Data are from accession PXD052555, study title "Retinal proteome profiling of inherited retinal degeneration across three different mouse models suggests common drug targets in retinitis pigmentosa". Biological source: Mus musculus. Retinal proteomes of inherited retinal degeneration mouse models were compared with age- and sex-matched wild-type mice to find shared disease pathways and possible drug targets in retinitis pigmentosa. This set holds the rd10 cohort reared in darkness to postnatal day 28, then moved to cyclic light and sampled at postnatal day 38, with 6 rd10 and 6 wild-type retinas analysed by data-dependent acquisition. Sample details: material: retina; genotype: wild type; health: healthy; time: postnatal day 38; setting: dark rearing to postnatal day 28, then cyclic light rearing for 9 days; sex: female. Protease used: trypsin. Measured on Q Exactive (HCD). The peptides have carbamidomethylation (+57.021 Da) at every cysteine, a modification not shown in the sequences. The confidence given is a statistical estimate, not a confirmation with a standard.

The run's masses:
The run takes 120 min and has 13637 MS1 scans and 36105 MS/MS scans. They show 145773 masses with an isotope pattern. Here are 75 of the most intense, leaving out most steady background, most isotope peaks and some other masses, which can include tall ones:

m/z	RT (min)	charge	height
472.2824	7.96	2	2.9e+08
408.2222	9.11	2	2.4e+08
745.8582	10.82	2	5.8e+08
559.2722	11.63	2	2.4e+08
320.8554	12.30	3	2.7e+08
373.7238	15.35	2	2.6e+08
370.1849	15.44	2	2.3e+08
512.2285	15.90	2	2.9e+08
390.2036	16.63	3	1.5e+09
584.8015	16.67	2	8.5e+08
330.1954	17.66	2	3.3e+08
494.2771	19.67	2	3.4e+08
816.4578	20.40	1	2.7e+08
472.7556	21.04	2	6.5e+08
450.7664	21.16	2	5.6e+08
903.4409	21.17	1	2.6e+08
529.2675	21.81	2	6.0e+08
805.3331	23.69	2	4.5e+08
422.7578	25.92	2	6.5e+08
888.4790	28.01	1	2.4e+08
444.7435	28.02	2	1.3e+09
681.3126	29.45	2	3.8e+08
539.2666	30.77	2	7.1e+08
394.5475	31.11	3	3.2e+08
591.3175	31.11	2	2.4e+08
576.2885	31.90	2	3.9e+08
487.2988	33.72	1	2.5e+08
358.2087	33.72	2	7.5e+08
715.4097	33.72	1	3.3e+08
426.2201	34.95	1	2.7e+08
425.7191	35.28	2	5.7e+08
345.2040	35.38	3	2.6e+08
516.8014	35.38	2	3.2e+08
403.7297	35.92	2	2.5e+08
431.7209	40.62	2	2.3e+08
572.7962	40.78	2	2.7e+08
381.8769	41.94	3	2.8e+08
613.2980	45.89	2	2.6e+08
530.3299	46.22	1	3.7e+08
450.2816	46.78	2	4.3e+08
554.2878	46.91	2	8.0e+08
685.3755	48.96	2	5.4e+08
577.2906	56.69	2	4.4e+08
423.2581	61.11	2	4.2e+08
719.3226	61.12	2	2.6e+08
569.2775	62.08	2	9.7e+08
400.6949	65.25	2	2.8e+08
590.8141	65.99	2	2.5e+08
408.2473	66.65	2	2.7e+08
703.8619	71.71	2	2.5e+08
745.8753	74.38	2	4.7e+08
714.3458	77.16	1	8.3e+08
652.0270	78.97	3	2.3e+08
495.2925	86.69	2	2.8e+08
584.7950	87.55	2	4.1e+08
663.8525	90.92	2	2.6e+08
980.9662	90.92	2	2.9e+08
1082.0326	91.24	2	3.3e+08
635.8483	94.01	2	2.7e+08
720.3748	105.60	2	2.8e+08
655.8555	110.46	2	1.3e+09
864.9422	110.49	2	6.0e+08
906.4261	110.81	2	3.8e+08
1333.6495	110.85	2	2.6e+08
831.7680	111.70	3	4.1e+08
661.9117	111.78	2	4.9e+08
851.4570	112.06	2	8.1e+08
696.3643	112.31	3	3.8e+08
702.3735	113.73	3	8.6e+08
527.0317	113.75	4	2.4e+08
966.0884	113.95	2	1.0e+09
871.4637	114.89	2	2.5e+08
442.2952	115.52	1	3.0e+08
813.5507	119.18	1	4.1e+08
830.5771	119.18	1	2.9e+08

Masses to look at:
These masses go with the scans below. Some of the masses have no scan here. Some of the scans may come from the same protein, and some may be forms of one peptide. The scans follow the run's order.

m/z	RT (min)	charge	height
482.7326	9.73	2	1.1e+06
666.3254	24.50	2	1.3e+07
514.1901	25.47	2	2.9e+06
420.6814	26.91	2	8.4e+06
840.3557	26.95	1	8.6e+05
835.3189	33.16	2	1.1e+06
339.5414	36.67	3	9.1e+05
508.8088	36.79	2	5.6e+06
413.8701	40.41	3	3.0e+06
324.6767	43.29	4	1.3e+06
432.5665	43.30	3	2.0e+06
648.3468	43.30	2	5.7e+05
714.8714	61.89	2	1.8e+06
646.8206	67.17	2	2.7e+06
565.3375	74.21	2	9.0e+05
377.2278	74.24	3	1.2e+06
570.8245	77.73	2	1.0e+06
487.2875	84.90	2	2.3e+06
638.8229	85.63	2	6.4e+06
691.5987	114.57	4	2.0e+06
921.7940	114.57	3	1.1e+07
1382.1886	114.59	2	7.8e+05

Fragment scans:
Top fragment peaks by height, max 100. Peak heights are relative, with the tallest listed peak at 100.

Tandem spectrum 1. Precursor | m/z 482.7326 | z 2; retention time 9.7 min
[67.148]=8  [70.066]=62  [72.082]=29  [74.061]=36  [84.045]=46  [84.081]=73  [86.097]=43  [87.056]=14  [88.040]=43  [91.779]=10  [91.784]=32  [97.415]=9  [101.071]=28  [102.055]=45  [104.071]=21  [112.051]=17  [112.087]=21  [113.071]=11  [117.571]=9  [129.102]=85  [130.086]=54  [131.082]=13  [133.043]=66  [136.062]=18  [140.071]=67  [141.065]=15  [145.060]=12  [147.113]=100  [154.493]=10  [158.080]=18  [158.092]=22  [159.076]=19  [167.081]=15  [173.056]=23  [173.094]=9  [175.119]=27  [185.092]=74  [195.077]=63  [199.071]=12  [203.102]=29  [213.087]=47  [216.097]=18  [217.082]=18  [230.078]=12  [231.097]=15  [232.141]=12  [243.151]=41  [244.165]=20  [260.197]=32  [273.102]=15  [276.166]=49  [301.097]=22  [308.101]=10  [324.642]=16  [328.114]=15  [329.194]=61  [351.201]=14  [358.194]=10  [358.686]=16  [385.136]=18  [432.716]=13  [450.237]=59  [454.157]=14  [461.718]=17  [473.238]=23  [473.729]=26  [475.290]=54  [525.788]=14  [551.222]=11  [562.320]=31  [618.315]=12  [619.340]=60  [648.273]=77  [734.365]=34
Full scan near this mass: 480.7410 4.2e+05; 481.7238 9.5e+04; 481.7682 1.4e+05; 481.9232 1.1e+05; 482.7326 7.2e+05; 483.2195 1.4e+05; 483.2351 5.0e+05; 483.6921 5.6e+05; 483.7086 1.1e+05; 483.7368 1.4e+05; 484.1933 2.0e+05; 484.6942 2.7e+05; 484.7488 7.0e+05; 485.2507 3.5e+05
Sequence: ETDGSSQIK
Reliability: 0.99
Lower-ranked matches: none found
From: General transcription factor II-I (Gtf2i, Q9ESZ8)
Peak identities:
| m/z | ion |
|---|---|
| 147.113 | y1 |
| 260.197 | y2 |
| 475.290 | y4 |
| 562.320 | y5 |
| 619.340 | y6 |
| 734.365 | y7 |
| 231.097 | b2 |
| 129.102 | y1-H2O |
| 130.086 | y1-NH3 |
| 358.686 | y7-H2O^2 |
| 213.087 | b2-H2O |
| 328.114 | b3-H2O |
| 385.136 | b4-H2O |
| 102.055 | a1 |
| 203.102 | a2 |
| 473.729 | p-H2O^2 |
| 74.061 | immonium T |
| 84.045 | immonium E-H2O |
| 84.081 | immonium K-NH3 |
| 86.097 | immonium L/I |
| 88.040 | immonium D |
| 101.071 | immonium Q |

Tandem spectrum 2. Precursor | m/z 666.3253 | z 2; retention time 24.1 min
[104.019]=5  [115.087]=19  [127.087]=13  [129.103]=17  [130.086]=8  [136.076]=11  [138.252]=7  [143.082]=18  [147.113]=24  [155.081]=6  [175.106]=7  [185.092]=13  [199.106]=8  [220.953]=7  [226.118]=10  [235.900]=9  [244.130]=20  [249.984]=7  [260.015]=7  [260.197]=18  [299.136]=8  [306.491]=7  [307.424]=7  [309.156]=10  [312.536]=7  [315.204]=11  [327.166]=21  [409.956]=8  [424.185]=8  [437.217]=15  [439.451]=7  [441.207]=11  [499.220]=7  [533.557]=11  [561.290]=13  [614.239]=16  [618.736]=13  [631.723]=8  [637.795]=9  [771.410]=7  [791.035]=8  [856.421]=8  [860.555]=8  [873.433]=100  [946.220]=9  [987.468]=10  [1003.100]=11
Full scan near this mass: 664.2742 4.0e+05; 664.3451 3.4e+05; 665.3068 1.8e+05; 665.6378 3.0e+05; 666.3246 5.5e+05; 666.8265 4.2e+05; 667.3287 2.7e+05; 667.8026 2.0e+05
Sequence: AATTNPSQGEDLK
Reliability: 0.99
Lower-ranked matches: none found
From: Neural cell adhesion molecule 1 (Ncam1, P13595)
Peak identities:
| m/z | ion |
|---|---|
| 147.113 | y1 |
| 260.197 | y2 |
| 561.290 | y5 |
| 873.433 | y8 |
| 437.217 | y8^2 |
| 987.468 | y9 |
| 143.082 | b2 |
| 244.130 | b3 |
| 129.103 | y1-H2O |
| 130.086 | y1-NH3 |
| 226.118 | b3-H2O |
| 327.166 | b4-H2O |
| 441.207 | b5-H2O |
| 115.087 | a2 |
| 185.092 | internal PS |
| 299.136 | internal NPS |
| 614.239 | internal PSQGED |

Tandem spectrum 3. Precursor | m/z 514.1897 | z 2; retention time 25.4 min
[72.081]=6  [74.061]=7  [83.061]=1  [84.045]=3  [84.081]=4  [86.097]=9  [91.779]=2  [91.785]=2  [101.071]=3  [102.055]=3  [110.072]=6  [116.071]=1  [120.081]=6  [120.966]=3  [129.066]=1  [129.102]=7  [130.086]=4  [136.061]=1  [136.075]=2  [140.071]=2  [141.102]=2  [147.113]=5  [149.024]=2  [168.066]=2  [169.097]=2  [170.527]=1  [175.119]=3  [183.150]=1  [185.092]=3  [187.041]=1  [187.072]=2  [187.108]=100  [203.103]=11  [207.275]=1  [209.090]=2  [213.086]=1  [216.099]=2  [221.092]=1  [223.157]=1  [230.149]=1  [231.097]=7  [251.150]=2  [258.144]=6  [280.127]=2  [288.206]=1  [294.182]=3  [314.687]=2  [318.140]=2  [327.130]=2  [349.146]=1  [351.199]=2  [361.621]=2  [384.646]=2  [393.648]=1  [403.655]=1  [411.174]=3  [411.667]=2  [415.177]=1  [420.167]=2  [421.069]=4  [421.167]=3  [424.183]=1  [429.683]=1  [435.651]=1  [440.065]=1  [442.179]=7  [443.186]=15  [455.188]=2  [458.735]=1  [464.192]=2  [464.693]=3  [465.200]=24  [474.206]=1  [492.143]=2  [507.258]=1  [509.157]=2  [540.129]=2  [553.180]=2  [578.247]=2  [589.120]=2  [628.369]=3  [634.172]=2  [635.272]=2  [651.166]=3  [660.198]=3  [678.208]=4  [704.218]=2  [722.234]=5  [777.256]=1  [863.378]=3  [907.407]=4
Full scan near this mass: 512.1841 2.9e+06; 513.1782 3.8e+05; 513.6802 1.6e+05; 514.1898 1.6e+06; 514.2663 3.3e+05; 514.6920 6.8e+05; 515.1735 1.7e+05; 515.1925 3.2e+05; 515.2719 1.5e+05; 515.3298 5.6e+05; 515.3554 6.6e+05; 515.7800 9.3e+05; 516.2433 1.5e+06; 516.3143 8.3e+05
Sequence: none found

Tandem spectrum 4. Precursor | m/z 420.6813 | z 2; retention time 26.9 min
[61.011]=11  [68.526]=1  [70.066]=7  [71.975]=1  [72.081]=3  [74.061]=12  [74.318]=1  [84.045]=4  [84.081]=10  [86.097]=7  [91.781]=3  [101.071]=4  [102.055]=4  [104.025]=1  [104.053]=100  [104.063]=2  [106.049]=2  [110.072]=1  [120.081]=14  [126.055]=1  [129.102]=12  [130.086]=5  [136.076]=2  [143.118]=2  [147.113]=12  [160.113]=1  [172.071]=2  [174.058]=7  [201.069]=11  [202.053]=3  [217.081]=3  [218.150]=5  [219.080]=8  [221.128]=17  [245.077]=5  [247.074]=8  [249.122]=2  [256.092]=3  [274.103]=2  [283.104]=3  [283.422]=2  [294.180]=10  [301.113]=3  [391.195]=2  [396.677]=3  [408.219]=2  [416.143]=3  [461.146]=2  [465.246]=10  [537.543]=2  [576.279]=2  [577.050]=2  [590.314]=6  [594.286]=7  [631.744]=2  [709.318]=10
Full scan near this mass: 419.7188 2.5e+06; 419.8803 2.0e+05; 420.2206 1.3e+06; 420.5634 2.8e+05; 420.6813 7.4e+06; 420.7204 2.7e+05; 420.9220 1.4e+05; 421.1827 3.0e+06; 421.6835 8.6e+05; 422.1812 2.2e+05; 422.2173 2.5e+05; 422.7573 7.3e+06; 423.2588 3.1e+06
Sequence: MDEGNFK
Reliability: 0.99
Lower-ranked matches: none found
From: Neural cell adhesion molecule 1 (Ncam1, P13595)
Peak identities:
| m/z | ion |
|---|---|
| 147.113 | y1 |
| 294.180 | y2 |
| 408.219 | y3 |
| 465.246 | y4 |
| 594.286 | y5 |
| 709.318 | y6 |
| 247.074 | b2 |
| 129.102 | y1-H2O |
| 130.086 | y1-NH3 |
| 391.195 | y3-NH3 |
| 576.279 | y5-H2O |
| 219.080 | a2 |
| 172.071 | internal GN |
| 217.081 | internal DE-CO |
| 245.077 | internal DE |
| 283.104 | internal EGN-H2O |
| 301.113 | internal EGN |
| 416.143 | internal DEGN |
| 84.045 | immonium E-H2O |
| 84.081 | immonium K-NH3 |
| 102.055 | immonium E |
| 104.053 | immonium M |
| 120.081 | immonium F |

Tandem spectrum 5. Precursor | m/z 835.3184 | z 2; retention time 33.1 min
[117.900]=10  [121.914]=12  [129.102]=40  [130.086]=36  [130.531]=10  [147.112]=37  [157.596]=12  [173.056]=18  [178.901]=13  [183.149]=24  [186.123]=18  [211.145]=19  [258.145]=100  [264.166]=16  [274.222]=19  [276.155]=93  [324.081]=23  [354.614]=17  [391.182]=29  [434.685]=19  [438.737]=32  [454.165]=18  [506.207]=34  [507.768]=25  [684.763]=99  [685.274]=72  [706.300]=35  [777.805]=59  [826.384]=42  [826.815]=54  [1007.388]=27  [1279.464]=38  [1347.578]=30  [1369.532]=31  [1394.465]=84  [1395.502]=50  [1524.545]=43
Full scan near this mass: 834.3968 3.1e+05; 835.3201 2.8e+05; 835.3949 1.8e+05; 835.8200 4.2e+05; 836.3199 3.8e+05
Sequence: DGEPIENEEEDDEK + a sodium ion in place of a proton (+21.982 Da) (site open)
Reliability: 0.90
Lower-ranked matches: none found
From: Neural cell adhesion molecule 1 (Ncam1, P13595)
Peak identities:
| m/z | ion |
|---|---|
| 147.112 | y1 |
| 276.155 | y2 |
| 391.182 | y3 |
| 506.207 | y4 |
| 1007.388 | y8 |
| 777.805 | y13^2 |
| 173.056 | b2 |
| 324.081 | b3 |
| 1279.464 | b11 |
| 1394.465 | b12 |
| 129.102 | y1-H2O |
| 130.086 | y1-NH3 |
| 258.145 | y2-H2O |
| 826.815 | p-NH3^2 |
| 183.149 | internal PI-CO |
| 211.145 | internal PI |

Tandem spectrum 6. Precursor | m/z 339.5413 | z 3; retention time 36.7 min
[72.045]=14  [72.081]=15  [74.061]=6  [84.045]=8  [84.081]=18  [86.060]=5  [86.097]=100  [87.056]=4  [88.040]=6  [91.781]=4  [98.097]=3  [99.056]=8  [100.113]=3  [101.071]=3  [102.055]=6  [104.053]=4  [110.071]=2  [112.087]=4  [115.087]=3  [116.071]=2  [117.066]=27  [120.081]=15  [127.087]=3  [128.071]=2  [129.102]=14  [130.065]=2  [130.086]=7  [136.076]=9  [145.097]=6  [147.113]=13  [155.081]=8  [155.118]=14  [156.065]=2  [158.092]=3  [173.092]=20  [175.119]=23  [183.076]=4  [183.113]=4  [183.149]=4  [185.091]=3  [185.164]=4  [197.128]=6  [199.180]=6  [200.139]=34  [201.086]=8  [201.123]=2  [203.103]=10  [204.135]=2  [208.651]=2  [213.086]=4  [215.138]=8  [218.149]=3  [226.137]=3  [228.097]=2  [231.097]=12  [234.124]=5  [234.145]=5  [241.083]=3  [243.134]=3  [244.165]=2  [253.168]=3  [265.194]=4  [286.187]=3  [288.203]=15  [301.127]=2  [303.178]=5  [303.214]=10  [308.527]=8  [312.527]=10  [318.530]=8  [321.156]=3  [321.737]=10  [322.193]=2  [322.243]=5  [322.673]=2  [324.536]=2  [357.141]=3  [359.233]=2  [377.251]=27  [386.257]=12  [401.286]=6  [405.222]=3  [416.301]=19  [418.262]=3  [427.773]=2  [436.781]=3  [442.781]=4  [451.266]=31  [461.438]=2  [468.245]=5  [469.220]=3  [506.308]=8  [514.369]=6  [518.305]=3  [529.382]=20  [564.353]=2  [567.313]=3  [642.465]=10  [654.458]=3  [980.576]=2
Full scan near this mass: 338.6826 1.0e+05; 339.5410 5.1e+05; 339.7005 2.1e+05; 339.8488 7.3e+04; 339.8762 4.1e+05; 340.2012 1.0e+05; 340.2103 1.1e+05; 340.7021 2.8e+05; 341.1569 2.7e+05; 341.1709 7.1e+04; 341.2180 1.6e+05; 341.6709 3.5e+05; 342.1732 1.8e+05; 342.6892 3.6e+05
Sequence: DTASLLKIR
Reliability: 0.95
Lower-ranked matches: none found
From: Ankyrin repeat domain-containing protein 26 (Ankrd26, Q811D2)
Peak identities:
| m/z | ion |
|---|---|
| 175.119 | y1 |
| 288.203 | y2 |
| 416.301 | y3 |
| 208.651 | y3^2 |
| 529.382 | y4 |
| 265.194 | y4^2 |
| 642.465 | y5 |
| 321.737 | y5^2 |
| 158.092 | y1-NH3 |
| 200.139 | y3-NH3^2 |
| 442.781 | y8-NH3^2 |
| 357.141 | b4-H2O |
| 88.040 | a1 |
| 74.061 | immonium T |
| 84.081 | immonium K-NH3 |
| 86.097 | immonium L/I |
| 112.087 | immonium R-NH3 |

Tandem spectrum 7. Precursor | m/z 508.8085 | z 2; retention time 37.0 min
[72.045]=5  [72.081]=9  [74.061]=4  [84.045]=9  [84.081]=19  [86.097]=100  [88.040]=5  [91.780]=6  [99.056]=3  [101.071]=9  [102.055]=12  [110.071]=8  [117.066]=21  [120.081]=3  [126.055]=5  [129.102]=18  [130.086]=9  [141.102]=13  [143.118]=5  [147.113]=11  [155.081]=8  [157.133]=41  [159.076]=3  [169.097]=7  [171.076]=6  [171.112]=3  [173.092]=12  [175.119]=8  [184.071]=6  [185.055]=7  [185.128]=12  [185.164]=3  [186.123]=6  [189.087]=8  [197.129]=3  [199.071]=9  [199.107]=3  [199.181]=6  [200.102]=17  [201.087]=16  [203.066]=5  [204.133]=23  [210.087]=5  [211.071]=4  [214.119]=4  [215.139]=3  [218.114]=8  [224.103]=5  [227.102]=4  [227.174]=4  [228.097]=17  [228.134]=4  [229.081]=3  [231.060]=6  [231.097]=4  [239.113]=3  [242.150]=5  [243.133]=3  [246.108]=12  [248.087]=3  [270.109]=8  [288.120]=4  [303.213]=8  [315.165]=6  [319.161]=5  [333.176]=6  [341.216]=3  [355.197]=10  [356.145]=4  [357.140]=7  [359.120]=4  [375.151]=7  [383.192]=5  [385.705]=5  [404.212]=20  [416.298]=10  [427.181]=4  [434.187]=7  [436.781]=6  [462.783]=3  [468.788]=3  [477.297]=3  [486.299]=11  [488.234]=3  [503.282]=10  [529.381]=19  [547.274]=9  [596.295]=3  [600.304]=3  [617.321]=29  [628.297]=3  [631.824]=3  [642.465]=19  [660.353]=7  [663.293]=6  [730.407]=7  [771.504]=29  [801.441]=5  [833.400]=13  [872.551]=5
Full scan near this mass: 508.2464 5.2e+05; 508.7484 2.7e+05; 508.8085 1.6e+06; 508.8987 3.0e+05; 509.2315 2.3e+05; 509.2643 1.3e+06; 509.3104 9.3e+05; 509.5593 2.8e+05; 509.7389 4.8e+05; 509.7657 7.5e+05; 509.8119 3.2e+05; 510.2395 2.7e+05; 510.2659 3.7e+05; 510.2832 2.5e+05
The same neutral mass as scan 6, in a different charge state and at about the same time. Shared peaks include that scan's y1, y3, y4 and y5.
Sequence: DTASLLKIR
Reliability: 0.95
Lower-ranked matches: none found
From: Ankyrin repeat domain-containing protein 26 (Ankrd26, Q811D2)
Peak identities:
| m/z | ion |
|---|---|
| 175.119 | y1 |
| 416.298 | y3 |
| 529.381 | y4 |
| 642.465 | y5 |
| 288.120 | b3 |
| 375.151 | b4 |
| 488.234 | b5 |
| 199.071 | b2-H2O |
| 270.109 | b3-H2O |
| 357.140 | b4-H2O |
| 88.040 | a1 |
| 189.087 | a2 |
| 74.061 | immonium T |
| 84.081 | immonium K-NH3 |
| 86.097 | immonium L/I |
Likely co-fragmented peptide: ESAINVAEGK (2+, m/z 509.26): y1 147.113, y2 204.133, y3 333.176, y4 404.212, y5 503.282, y6 617.321, y7 730.407, y8 801.441

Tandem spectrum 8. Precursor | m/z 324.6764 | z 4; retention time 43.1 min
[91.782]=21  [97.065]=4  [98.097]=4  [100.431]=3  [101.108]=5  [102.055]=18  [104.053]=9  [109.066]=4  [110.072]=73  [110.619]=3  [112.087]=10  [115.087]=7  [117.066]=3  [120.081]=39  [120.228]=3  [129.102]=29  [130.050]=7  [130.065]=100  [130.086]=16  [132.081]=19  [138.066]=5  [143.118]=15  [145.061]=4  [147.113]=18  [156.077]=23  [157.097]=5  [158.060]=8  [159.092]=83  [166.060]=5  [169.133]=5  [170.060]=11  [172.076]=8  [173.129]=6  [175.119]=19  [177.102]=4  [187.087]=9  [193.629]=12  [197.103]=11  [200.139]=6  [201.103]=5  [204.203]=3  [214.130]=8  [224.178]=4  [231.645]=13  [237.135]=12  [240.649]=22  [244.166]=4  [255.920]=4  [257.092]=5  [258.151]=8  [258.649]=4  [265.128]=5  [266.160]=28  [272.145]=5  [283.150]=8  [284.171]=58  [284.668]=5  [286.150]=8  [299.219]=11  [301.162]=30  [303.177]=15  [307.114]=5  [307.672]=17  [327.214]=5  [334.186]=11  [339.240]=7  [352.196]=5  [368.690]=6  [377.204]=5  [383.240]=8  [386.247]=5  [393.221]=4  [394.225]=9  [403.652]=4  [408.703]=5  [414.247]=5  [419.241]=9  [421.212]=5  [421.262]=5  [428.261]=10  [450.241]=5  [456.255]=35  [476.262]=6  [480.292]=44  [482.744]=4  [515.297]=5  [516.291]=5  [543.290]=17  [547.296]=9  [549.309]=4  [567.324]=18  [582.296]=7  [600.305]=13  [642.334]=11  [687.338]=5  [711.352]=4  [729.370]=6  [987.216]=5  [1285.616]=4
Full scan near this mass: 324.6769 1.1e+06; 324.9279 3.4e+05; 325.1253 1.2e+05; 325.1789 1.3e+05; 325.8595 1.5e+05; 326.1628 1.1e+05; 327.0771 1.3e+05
Sequence: SGRLEWSPVHK
Reliability: 0.99
Lower-ranked matches: none found
From: V-type proton ATPase subunit H (Atp6v1h, Q8BVE3)
Peak identities:
| m/z | ion |
|---|---|
| 147.113 | y1 |
| 284.171 | y2 |
| 383.240 | y3 |
| 480.292 | y4 |
| 240.649 | y4^2 |
| 567.324 | y5 |
| 377.204 | y6^2 |
| 145.061 | b2 |
| 301.162 | b3 |
| 414.247 | b4 |
| 543.290 | b5 |
| 272.145 | b5^2 |
| 729.370 | b6 |
| 408.703 | b7^2 |
| 129.102 | y1-H2O |
| 130.086 | y1-NH3 |
| 266.160 | y2-H2O |
| 549.309 | y5-H2O |
| 368.690 | y6-NH3^2 |
| 283.150 | b3-H2O |
| 711.352 | b6-H2O |
| 117.066 | a2 |
| 386.247 | a4 |
| 327.214 | internal GRL |
| 334.186 | internal PVH |
| 456.255 | internal GRLE |
| 101.108 | immonium K |
| 102.055 | immonium E |
| 110.072 | immonium H |
| 112.087 | immonium R-NH3 |
| 159.092 | immonium W |

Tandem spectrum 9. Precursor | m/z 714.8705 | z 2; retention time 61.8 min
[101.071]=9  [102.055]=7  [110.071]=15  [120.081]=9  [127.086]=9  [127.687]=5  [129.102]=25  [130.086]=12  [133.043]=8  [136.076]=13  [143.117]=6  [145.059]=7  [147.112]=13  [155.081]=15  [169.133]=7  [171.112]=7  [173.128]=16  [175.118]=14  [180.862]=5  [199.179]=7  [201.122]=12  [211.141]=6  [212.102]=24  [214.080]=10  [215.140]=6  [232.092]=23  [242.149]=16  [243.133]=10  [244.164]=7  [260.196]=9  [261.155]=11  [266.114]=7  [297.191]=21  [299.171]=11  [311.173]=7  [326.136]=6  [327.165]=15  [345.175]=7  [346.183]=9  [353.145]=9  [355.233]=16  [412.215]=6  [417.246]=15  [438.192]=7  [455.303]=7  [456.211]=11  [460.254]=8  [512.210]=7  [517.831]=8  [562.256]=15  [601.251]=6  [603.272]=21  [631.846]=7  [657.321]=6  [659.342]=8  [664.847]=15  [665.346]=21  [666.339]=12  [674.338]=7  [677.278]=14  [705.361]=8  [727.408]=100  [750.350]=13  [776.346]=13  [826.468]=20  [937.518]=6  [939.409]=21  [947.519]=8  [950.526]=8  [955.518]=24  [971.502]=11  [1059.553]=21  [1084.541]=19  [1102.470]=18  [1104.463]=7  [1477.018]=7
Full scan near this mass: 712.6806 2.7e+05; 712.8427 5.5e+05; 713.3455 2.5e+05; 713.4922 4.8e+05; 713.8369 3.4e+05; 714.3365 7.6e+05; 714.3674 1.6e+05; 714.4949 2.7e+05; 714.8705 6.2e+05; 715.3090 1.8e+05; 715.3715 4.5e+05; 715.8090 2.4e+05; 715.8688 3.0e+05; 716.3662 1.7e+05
Sequence: SGSLEEVPNVGVNK
Reliability: 0.99
Lower-ranked matches: none found
From: Biliverdin reductase A (Blvra, Q9CY64)
Peak identities:
| m/z | ion |
|---|---|
| 147.112 | y1 |
| 261.155 | y2 |
| 417.246 | y4 |
| 727.408 | y7 |
| 826.468 | y8 |
| 955.518 | y9 |
| 145.059 | b2 |
| 232.092 | b3 |
| 345.175 | b4 |
| 129.102 | y1-H2O |
| 130.086 | y1-NH3 |
| 937.518 | y9-H2O |
| 214.080 | b3-H2O |
| 327.165 | b4-H2O |
| 456.211 | b5-H2O |
| 311.173 | internal VPN |
| 102.055 | immonium E |

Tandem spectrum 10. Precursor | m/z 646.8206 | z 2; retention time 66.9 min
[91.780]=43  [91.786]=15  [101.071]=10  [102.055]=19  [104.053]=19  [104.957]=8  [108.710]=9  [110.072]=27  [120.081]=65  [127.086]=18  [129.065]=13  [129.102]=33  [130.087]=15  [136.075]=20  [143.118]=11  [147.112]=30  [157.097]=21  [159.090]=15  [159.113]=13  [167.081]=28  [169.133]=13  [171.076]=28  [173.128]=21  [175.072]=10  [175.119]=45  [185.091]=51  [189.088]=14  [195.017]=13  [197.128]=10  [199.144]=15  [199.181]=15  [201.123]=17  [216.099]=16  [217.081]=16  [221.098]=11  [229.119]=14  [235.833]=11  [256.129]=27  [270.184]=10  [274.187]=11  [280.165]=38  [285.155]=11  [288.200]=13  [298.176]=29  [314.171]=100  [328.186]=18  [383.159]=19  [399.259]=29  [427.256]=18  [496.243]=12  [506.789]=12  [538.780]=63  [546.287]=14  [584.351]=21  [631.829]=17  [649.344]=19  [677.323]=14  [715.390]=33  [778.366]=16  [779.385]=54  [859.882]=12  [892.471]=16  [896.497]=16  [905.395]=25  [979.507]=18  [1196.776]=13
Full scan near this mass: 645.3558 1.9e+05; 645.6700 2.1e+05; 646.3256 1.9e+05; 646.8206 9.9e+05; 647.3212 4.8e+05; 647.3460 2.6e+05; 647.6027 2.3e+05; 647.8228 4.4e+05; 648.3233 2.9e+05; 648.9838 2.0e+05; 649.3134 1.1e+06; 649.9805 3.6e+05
Sequence: TDPSIMGGM(ox)IVR
Reliability: 0.55
Lower-ranked matches: TDPSIM(ox)GGMIVR (confidence 0.40)
Localization is not certain.
From: ATP synthase peripheral stalk subunit OSCP, mitochondrial (Atp5po, Q9DB20)
Peak identities (top candidate):
| m/z | ion |
|---|---|
| 175.119 | y1 |
| 274.187 | y2 |
| 779.385 | y7 |
| 892.471 | y8 |
| 979.507 | y9 |
| 538.780 | y10^2 |
| 217.081 | b2 |
| 584.351 | y6-CH4SO |
| 715.390 | y7-CH4SO |
| 383.159 | b4-H2O |
| 496.243 | b5-H2O |
| 189.088 | a2 |
| 104.053 | immonium M |

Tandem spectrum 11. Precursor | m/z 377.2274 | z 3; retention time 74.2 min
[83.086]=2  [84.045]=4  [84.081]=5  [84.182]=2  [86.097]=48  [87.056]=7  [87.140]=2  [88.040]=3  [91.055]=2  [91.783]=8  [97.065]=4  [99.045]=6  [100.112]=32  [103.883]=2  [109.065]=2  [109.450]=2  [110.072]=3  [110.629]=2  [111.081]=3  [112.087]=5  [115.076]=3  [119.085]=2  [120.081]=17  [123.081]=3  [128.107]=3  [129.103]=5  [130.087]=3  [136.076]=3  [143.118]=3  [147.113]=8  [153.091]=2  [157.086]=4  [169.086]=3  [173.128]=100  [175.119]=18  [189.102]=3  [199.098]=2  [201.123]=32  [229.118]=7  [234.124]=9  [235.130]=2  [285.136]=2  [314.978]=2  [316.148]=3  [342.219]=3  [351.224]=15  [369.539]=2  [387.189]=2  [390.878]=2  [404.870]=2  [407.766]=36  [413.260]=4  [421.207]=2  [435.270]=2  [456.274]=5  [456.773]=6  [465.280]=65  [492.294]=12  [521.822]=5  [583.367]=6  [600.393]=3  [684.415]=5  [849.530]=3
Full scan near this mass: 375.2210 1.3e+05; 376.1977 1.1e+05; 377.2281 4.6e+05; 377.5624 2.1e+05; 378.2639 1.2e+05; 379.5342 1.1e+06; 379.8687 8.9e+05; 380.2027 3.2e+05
Sequence: SLDLTGIVRR
Reliability: 0.99
Lower-ranked matches: none found
From: Guanylyl cyclase-activating protein 1 (Guca1a, P43081)
Peak identities:
| m/z | ion |
|---|---|
| 175.119 | y1 |
| 600.393 | y5 |
| 351.224 | y6^2 |
| 407.766 | y7^2 |
| 465.280 | y8^2 |
| 521.822 | y9^2 |
| 201.123 | b2 |
| 316.148 | b3 |
| 413.260 | y3-NH3 |
| 583.367 | y5-NH3 |
| 684.415 | y6-NH3 |
| 342.219 | y6-H2O^2 |
| 456.274 | y8-H2O^2 |
| 173.128 | a2 |
| 229.118 | internal LD |
| 387.189 | internal DLTG |
| 86.097 | immonium L/I |
| 88.040 | immonium D |
| 112.087 | immonium R-NH3 |

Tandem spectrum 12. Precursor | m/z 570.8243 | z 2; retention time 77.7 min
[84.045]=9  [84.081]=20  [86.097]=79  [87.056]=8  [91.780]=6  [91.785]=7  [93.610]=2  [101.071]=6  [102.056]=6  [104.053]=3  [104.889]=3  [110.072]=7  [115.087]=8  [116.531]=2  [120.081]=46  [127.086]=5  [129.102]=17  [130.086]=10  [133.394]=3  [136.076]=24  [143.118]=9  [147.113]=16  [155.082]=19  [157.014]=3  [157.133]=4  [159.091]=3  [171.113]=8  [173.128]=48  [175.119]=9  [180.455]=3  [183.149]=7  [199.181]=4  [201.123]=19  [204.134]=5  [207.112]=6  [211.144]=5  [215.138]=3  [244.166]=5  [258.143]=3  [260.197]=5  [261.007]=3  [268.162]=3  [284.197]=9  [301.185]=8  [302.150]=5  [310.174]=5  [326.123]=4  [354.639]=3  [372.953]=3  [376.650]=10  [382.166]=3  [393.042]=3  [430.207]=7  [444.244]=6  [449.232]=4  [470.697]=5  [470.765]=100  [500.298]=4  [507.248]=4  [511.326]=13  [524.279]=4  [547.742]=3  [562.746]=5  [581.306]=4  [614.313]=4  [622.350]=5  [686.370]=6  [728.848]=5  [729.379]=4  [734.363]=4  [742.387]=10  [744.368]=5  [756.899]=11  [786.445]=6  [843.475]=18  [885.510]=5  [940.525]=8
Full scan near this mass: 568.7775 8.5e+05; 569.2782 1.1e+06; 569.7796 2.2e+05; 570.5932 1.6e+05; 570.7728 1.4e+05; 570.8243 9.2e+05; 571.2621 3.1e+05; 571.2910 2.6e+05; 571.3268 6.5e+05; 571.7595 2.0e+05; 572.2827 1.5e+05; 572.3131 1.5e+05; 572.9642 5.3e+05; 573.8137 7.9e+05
Sequence: SLPGFQPIGPK
Reliability: 0.99
Lower-ranked matches: none found
From: Purkinje cell protein 2 (Pcp2, P12660)
Peak identities:
| m/z | ion |
|---|---|
| 147.113 | y1 |
| 244.166 | y2 |
| 301.185 | y3 |
| 511.326 | y5 |
| 786.445 | y7 |
| 843.475 | y8 |
| 940.525 | y9 |
| 470.765 | y9^2 |
| 201.123 | b2 |
| 129.102 | y1-H2O |
| 130.086 | y1-NH3 |
| 622.350 | y6-NH3 |
| 173.128 | a2 |
| 127.086 | internal PG-CO |
| 143.118 | internal IG-CO |
| 155.082 | internal PG |
| 171.113 | internal IG |
| 183.149 | internal LP-CO |
| 211.144 | internal LP |
| 302.150 | internal PGF |
| 430.207 | internal PGFQ |
| 84.045 | immonium Q-NH3 |
| 84.081 | immonium K-NH3 |
| 86.097 | immonium L/I |
| 101.071 | immonium Q |
| 120.081 | immonium F |

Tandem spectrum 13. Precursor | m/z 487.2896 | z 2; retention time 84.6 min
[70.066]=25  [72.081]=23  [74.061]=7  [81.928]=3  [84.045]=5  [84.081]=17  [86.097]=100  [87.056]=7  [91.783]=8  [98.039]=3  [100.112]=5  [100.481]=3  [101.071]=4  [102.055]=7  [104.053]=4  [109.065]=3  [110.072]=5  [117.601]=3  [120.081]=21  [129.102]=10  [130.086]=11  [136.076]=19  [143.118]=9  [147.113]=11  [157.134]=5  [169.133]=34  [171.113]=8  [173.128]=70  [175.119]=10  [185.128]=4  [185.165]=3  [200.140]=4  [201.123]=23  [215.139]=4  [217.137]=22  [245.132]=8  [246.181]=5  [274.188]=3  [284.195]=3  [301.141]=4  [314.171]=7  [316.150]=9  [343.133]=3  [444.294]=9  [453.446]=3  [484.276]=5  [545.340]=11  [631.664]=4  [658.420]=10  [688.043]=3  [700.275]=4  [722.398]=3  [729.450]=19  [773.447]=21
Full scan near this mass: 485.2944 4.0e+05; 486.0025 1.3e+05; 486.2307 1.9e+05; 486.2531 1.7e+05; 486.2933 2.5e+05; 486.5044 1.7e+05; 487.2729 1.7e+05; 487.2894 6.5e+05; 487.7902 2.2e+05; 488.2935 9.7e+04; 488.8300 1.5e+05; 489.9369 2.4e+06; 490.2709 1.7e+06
Compared with scan 11, the neutral mass is about 156.10 Da lighter. Recurring here: scan 11's b2, b3 and y1. Shifted by that mass: scan 11's y5 to 444.294 (y4 here).
Sequence: SLDLTGIVR
Reliability: 0.99
Lower-ranked matches: none found
From: Guanylyl cyclase-activating protein 1 (Guca1a, P43081)
Peak identities:
| m/z | ion |
|---|---|
| 175.119 | y1 |
| 274.188 | y2 |
| 444.294 | y4 |
| 545.340 | y5 |
| 658.420 | y6 |
| 773.447 | y7 |
| 201.123 | b2 |
| 316.150 | b3 |
| 173.128 | a2 |
| 143.118 | internal GI-CO |
| 171.113 | internal GI |
| 215.139 | internal LT |
| 72.081 | immonium V |
| 74.061 | immonium T |
| 86.097 | immonium L/I |

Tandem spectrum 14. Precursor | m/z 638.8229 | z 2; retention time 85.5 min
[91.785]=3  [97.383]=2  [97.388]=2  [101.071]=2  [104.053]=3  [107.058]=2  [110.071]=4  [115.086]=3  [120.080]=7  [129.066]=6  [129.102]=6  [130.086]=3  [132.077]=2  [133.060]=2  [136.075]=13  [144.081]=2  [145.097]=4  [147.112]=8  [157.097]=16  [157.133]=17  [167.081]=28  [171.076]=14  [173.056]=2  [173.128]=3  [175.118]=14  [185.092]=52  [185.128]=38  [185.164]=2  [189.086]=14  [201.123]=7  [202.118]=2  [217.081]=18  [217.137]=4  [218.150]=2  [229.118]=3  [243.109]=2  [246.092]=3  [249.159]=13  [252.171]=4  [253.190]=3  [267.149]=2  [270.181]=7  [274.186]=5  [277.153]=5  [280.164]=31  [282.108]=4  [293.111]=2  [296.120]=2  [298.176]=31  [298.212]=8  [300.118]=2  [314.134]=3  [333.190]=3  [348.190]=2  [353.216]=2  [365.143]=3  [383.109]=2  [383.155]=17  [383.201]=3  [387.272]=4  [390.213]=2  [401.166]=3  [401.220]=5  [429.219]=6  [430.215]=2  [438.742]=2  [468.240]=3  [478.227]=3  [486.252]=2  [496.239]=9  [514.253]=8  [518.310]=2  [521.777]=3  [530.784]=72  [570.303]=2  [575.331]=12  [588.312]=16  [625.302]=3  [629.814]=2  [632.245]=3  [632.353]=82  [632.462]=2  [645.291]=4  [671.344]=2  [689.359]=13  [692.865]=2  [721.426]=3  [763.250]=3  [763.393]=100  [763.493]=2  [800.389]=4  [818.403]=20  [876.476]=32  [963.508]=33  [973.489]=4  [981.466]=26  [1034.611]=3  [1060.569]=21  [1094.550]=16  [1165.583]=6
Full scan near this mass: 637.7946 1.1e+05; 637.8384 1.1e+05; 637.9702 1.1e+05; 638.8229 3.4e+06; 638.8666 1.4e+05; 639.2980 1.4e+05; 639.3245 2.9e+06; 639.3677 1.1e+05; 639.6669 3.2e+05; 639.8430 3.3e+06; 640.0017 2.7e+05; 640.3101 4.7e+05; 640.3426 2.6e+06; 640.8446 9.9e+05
Sequence: TDPSIMGGMIVR
Reliability: 0.99
Lower-ranked matches: none found
From: ATP synthase peripheral stalk subunit OSCP, mitochondrial (Atp5po, Q9DB20)
Peak identities:
| m/z | ion |
|---|---|
| 175.118 | y1 |
| 274.186 | y2 |
| 387.272 | y3 |
| 518.310 | y4 |
| 575.331 | y5 |
| 632.353 | y6 |
| 763.393 | y7 |
| 876.476 | y8 |
| 438.742 | y8^2 |
| 963.508 | y9 |
| 1060.569 | y10 |
| 530.784 | y10^2 |
| 217.081 | b2 |
| 314.134 | b3 |
| 401.166 | b4 |
| 514.253 | b5 |
| 645.291 | b6 |
| 521.777 | y10-H2O^2 |
| 296.120 | b3-H2O |
| 383.155 | b4-H2O |
| 496.239 | b5-H2O |
| 189.086 | a2 |
| 486.252 | a5 |
| 629.814 | p-H2O^2 |
| 157.097 | internal PS-CO |
| 167.081 | internal PS-H2O |
| 173.128 | internal SI-CO |
| 185.092 | internal PS |
| 201.123 | internal SI |
| 246.092 | internal MGG |
| 280.164 | internal PSI-H2O |
| 282.108 | internal DPS-H2O |
| 298.176 | internal PSI |
| 300.118 | internal DPS |
| 401.220 | internal GMIV |
| 429.219 | internal PSIM |
| 104.053 | immonium M |

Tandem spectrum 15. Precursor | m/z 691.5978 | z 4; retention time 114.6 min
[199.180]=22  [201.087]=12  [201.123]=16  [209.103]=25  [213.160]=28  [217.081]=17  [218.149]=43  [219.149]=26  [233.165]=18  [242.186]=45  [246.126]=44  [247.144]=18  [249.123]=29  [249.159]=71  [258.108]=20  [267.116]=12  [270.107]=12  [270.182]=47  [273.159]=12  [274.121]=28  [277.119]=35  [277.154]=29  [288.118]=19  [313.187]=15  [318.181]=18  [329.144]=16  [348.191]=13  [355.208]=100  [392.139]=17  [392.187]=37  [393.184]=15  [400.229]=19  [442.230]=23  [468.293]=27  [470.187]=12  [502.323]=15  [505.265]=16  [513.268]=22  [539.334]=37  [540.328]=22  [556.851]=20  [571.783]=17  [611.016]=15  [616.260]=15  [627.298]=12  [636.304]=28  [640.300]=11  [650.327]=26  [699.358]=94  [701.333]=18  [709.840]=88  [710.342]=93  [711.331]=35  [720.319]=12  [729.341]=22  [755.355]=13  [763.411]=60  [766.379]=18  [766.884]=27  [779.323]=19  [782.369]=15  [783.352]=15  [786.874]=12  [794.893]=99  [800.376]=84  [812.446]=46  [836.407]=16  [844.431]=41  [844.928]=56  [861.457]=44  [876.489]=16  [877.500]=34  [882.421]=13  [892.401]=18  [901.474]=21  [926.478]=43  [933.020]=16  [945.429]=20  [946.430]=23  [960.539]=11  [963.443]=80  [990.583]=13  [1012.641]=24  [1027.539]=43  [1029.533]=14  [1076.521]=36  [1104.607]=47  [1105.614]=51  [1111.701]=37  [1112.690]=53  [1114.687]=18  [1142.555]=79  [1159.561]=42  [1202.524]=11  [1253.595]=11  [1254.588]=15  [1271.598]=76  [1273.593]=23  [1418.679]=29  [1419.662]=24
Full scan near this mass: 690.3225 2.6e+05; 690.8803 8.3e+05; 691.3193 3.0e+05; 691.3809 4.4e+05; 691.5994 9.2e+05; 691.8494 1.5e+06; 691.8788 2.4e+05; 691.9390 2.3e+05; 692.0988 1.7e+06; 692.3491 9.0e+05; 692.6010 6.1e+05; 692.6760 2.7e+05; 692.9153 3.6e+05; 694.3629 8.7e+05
Sequence: ALQEASEAYLVGLFEDTNLCAIHAK
Reliability: 0.99
Lower-ranked matches: none found
From: Histone H3.3 (H3-3a, P84244) (or a close relative)
Peak identities:
| m/z | ion |
|---|---|
| 218.149 | y2 |
| 355.208 | y3 |
| 468.293 | y4 |
| 539.334 | y5 |
| 699.358 | y6 |
| 812.446 | y7 |
| 926.478 | y8 |
| 1027.539 | y9 |
| 1142.555 | y10 |
| 571.783 | y10^2 |
| 1271.598 | y11 |
| 636.304 | y11^2 |
| 1418.679 | y12 |
| 709.840 | y12^2 |
| 766.379 | y13^2 |
| 794.893 | y14^2 |
| 844.431 | y15^2 |
| 313.187 | b3 |
| 442.230 | b4 |
| 513.268 | b5 |
| 729.341 | b7 |
| 800.376 | b8 |
| 963.443 | b9 |
| 1076.521 | b10 |
| 1273.593 | b23^2 |
| 201.123 | y2-NH3 |
| 505.265 | y9-H2O^2 |
| 1253.595 | y11-H2O |
| 1254.588 | y11-NH3 |
| 627.298 | y11-H2O^2 |
| 701.333 | y12-NH3^2 |
| 711.331 | b7-H2O |
| 782.369 | b8-H2O |
| 783.352 | b8-NH3 |
| 945.429 | b9-H2O |
| 946.430 | b9-NH3 |
| 201.087 | internal EA |
| 209.103 | internal HA |
| 213.160 | internal LV |
| 217.081 | internal SE |
| 246.126 | internal LC-CO |
| 249.123 | internal FE-CO |
| 249.159 | internal YL-CO |
| 258.108 | internal QE |
| 270.107 | internal EAS-H2O |
| 270.182 | internal LVG |
| 274.121 | internal LC |
| 277.119 | internal FE |
| 277.154 | internal YL |
| 288.118 | internal EAS |
| 318.181 | internal GLF |
| 329.144 | internal QEA |
| 348.191 | internal AYL |
| 710.342 | y12^2 M+1 |
| 766.884 | y13^2 M+1 |
| 844.928 | y15^2 M+1 |

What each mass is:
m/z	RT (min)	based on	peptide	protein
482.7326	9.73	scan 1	ETDGSSQIK	Gtf2i
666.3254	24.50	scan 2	AATTNPSQGEDLK	Ncam1
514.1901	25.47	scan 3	unknown	-
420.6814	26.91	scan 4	MDEGNFK	Ncam1
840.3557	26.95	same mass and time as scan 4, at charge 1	MDEGNFK	Ncam1
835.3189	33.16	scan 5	DGEPIENEEEDDEK and a sodium ion in place of a proton (+21.982 Da), position not fixed by the fragments	Ncam1
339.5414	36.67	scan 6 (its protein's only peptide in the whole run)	DTASLLKIR	Ankrd26 (rests on one peptide)
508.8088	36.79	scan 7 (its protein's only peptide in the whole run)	DTASLLKIR	Ankrd26 (rests on one peptide)
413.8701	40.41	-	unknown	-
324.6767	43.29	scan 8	SGRLEWSPVHK	Atp6v1h
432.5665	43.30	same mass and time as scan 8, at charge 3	SGRLEWSPVHK	Atp6v1h
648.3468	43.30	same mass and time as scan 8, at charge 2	SGRLEWSPVHK	Atp6v1h
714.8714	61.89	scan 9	SGSLEEVPNVGVNK	Blvra
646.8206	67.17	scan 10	TDPSIMGGM(ox)IVR (site uncertain)	Atp5po
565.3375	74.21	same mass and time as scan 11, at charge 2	SLDLTGIVRR	Guca1a
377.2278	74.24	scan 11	SLDLTGIVRR	Guca1a
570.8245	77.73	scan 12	SLPGFQPIGPK	Pcp2
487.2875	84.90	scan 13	SLDLTGIVR	Guca1a
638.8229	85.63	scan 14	TDPSIMGGMIVR	Atp5po
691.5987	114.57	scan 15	ALQEASEAYLVGLFEDTNLCAIHAK	H3-3a (or a close relative)
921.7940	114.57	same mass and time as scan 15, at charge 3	ALQEASEAYLVGLFEDTNLCAIHAK	H3-3a (or a close relative)
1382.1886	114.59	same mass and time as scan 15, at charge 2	ALQEASEAYLVGLFEDTNLCAIHAK	H3-3a (or a close relative)

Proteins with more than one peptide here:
- Scans 2, 4 and 5: 3 peptides of Neural cell adhesion molecule 1 (Ncam1, P13595). These scans cover residues 250-263 and 1010-1029 of its 1115 residues.
- Scans 11 and 13: 2 peptides of Guanylyl cyclase-activating protein 1 (Guca1a, P43081). These scans cover residues 173-182 of its 202 residues.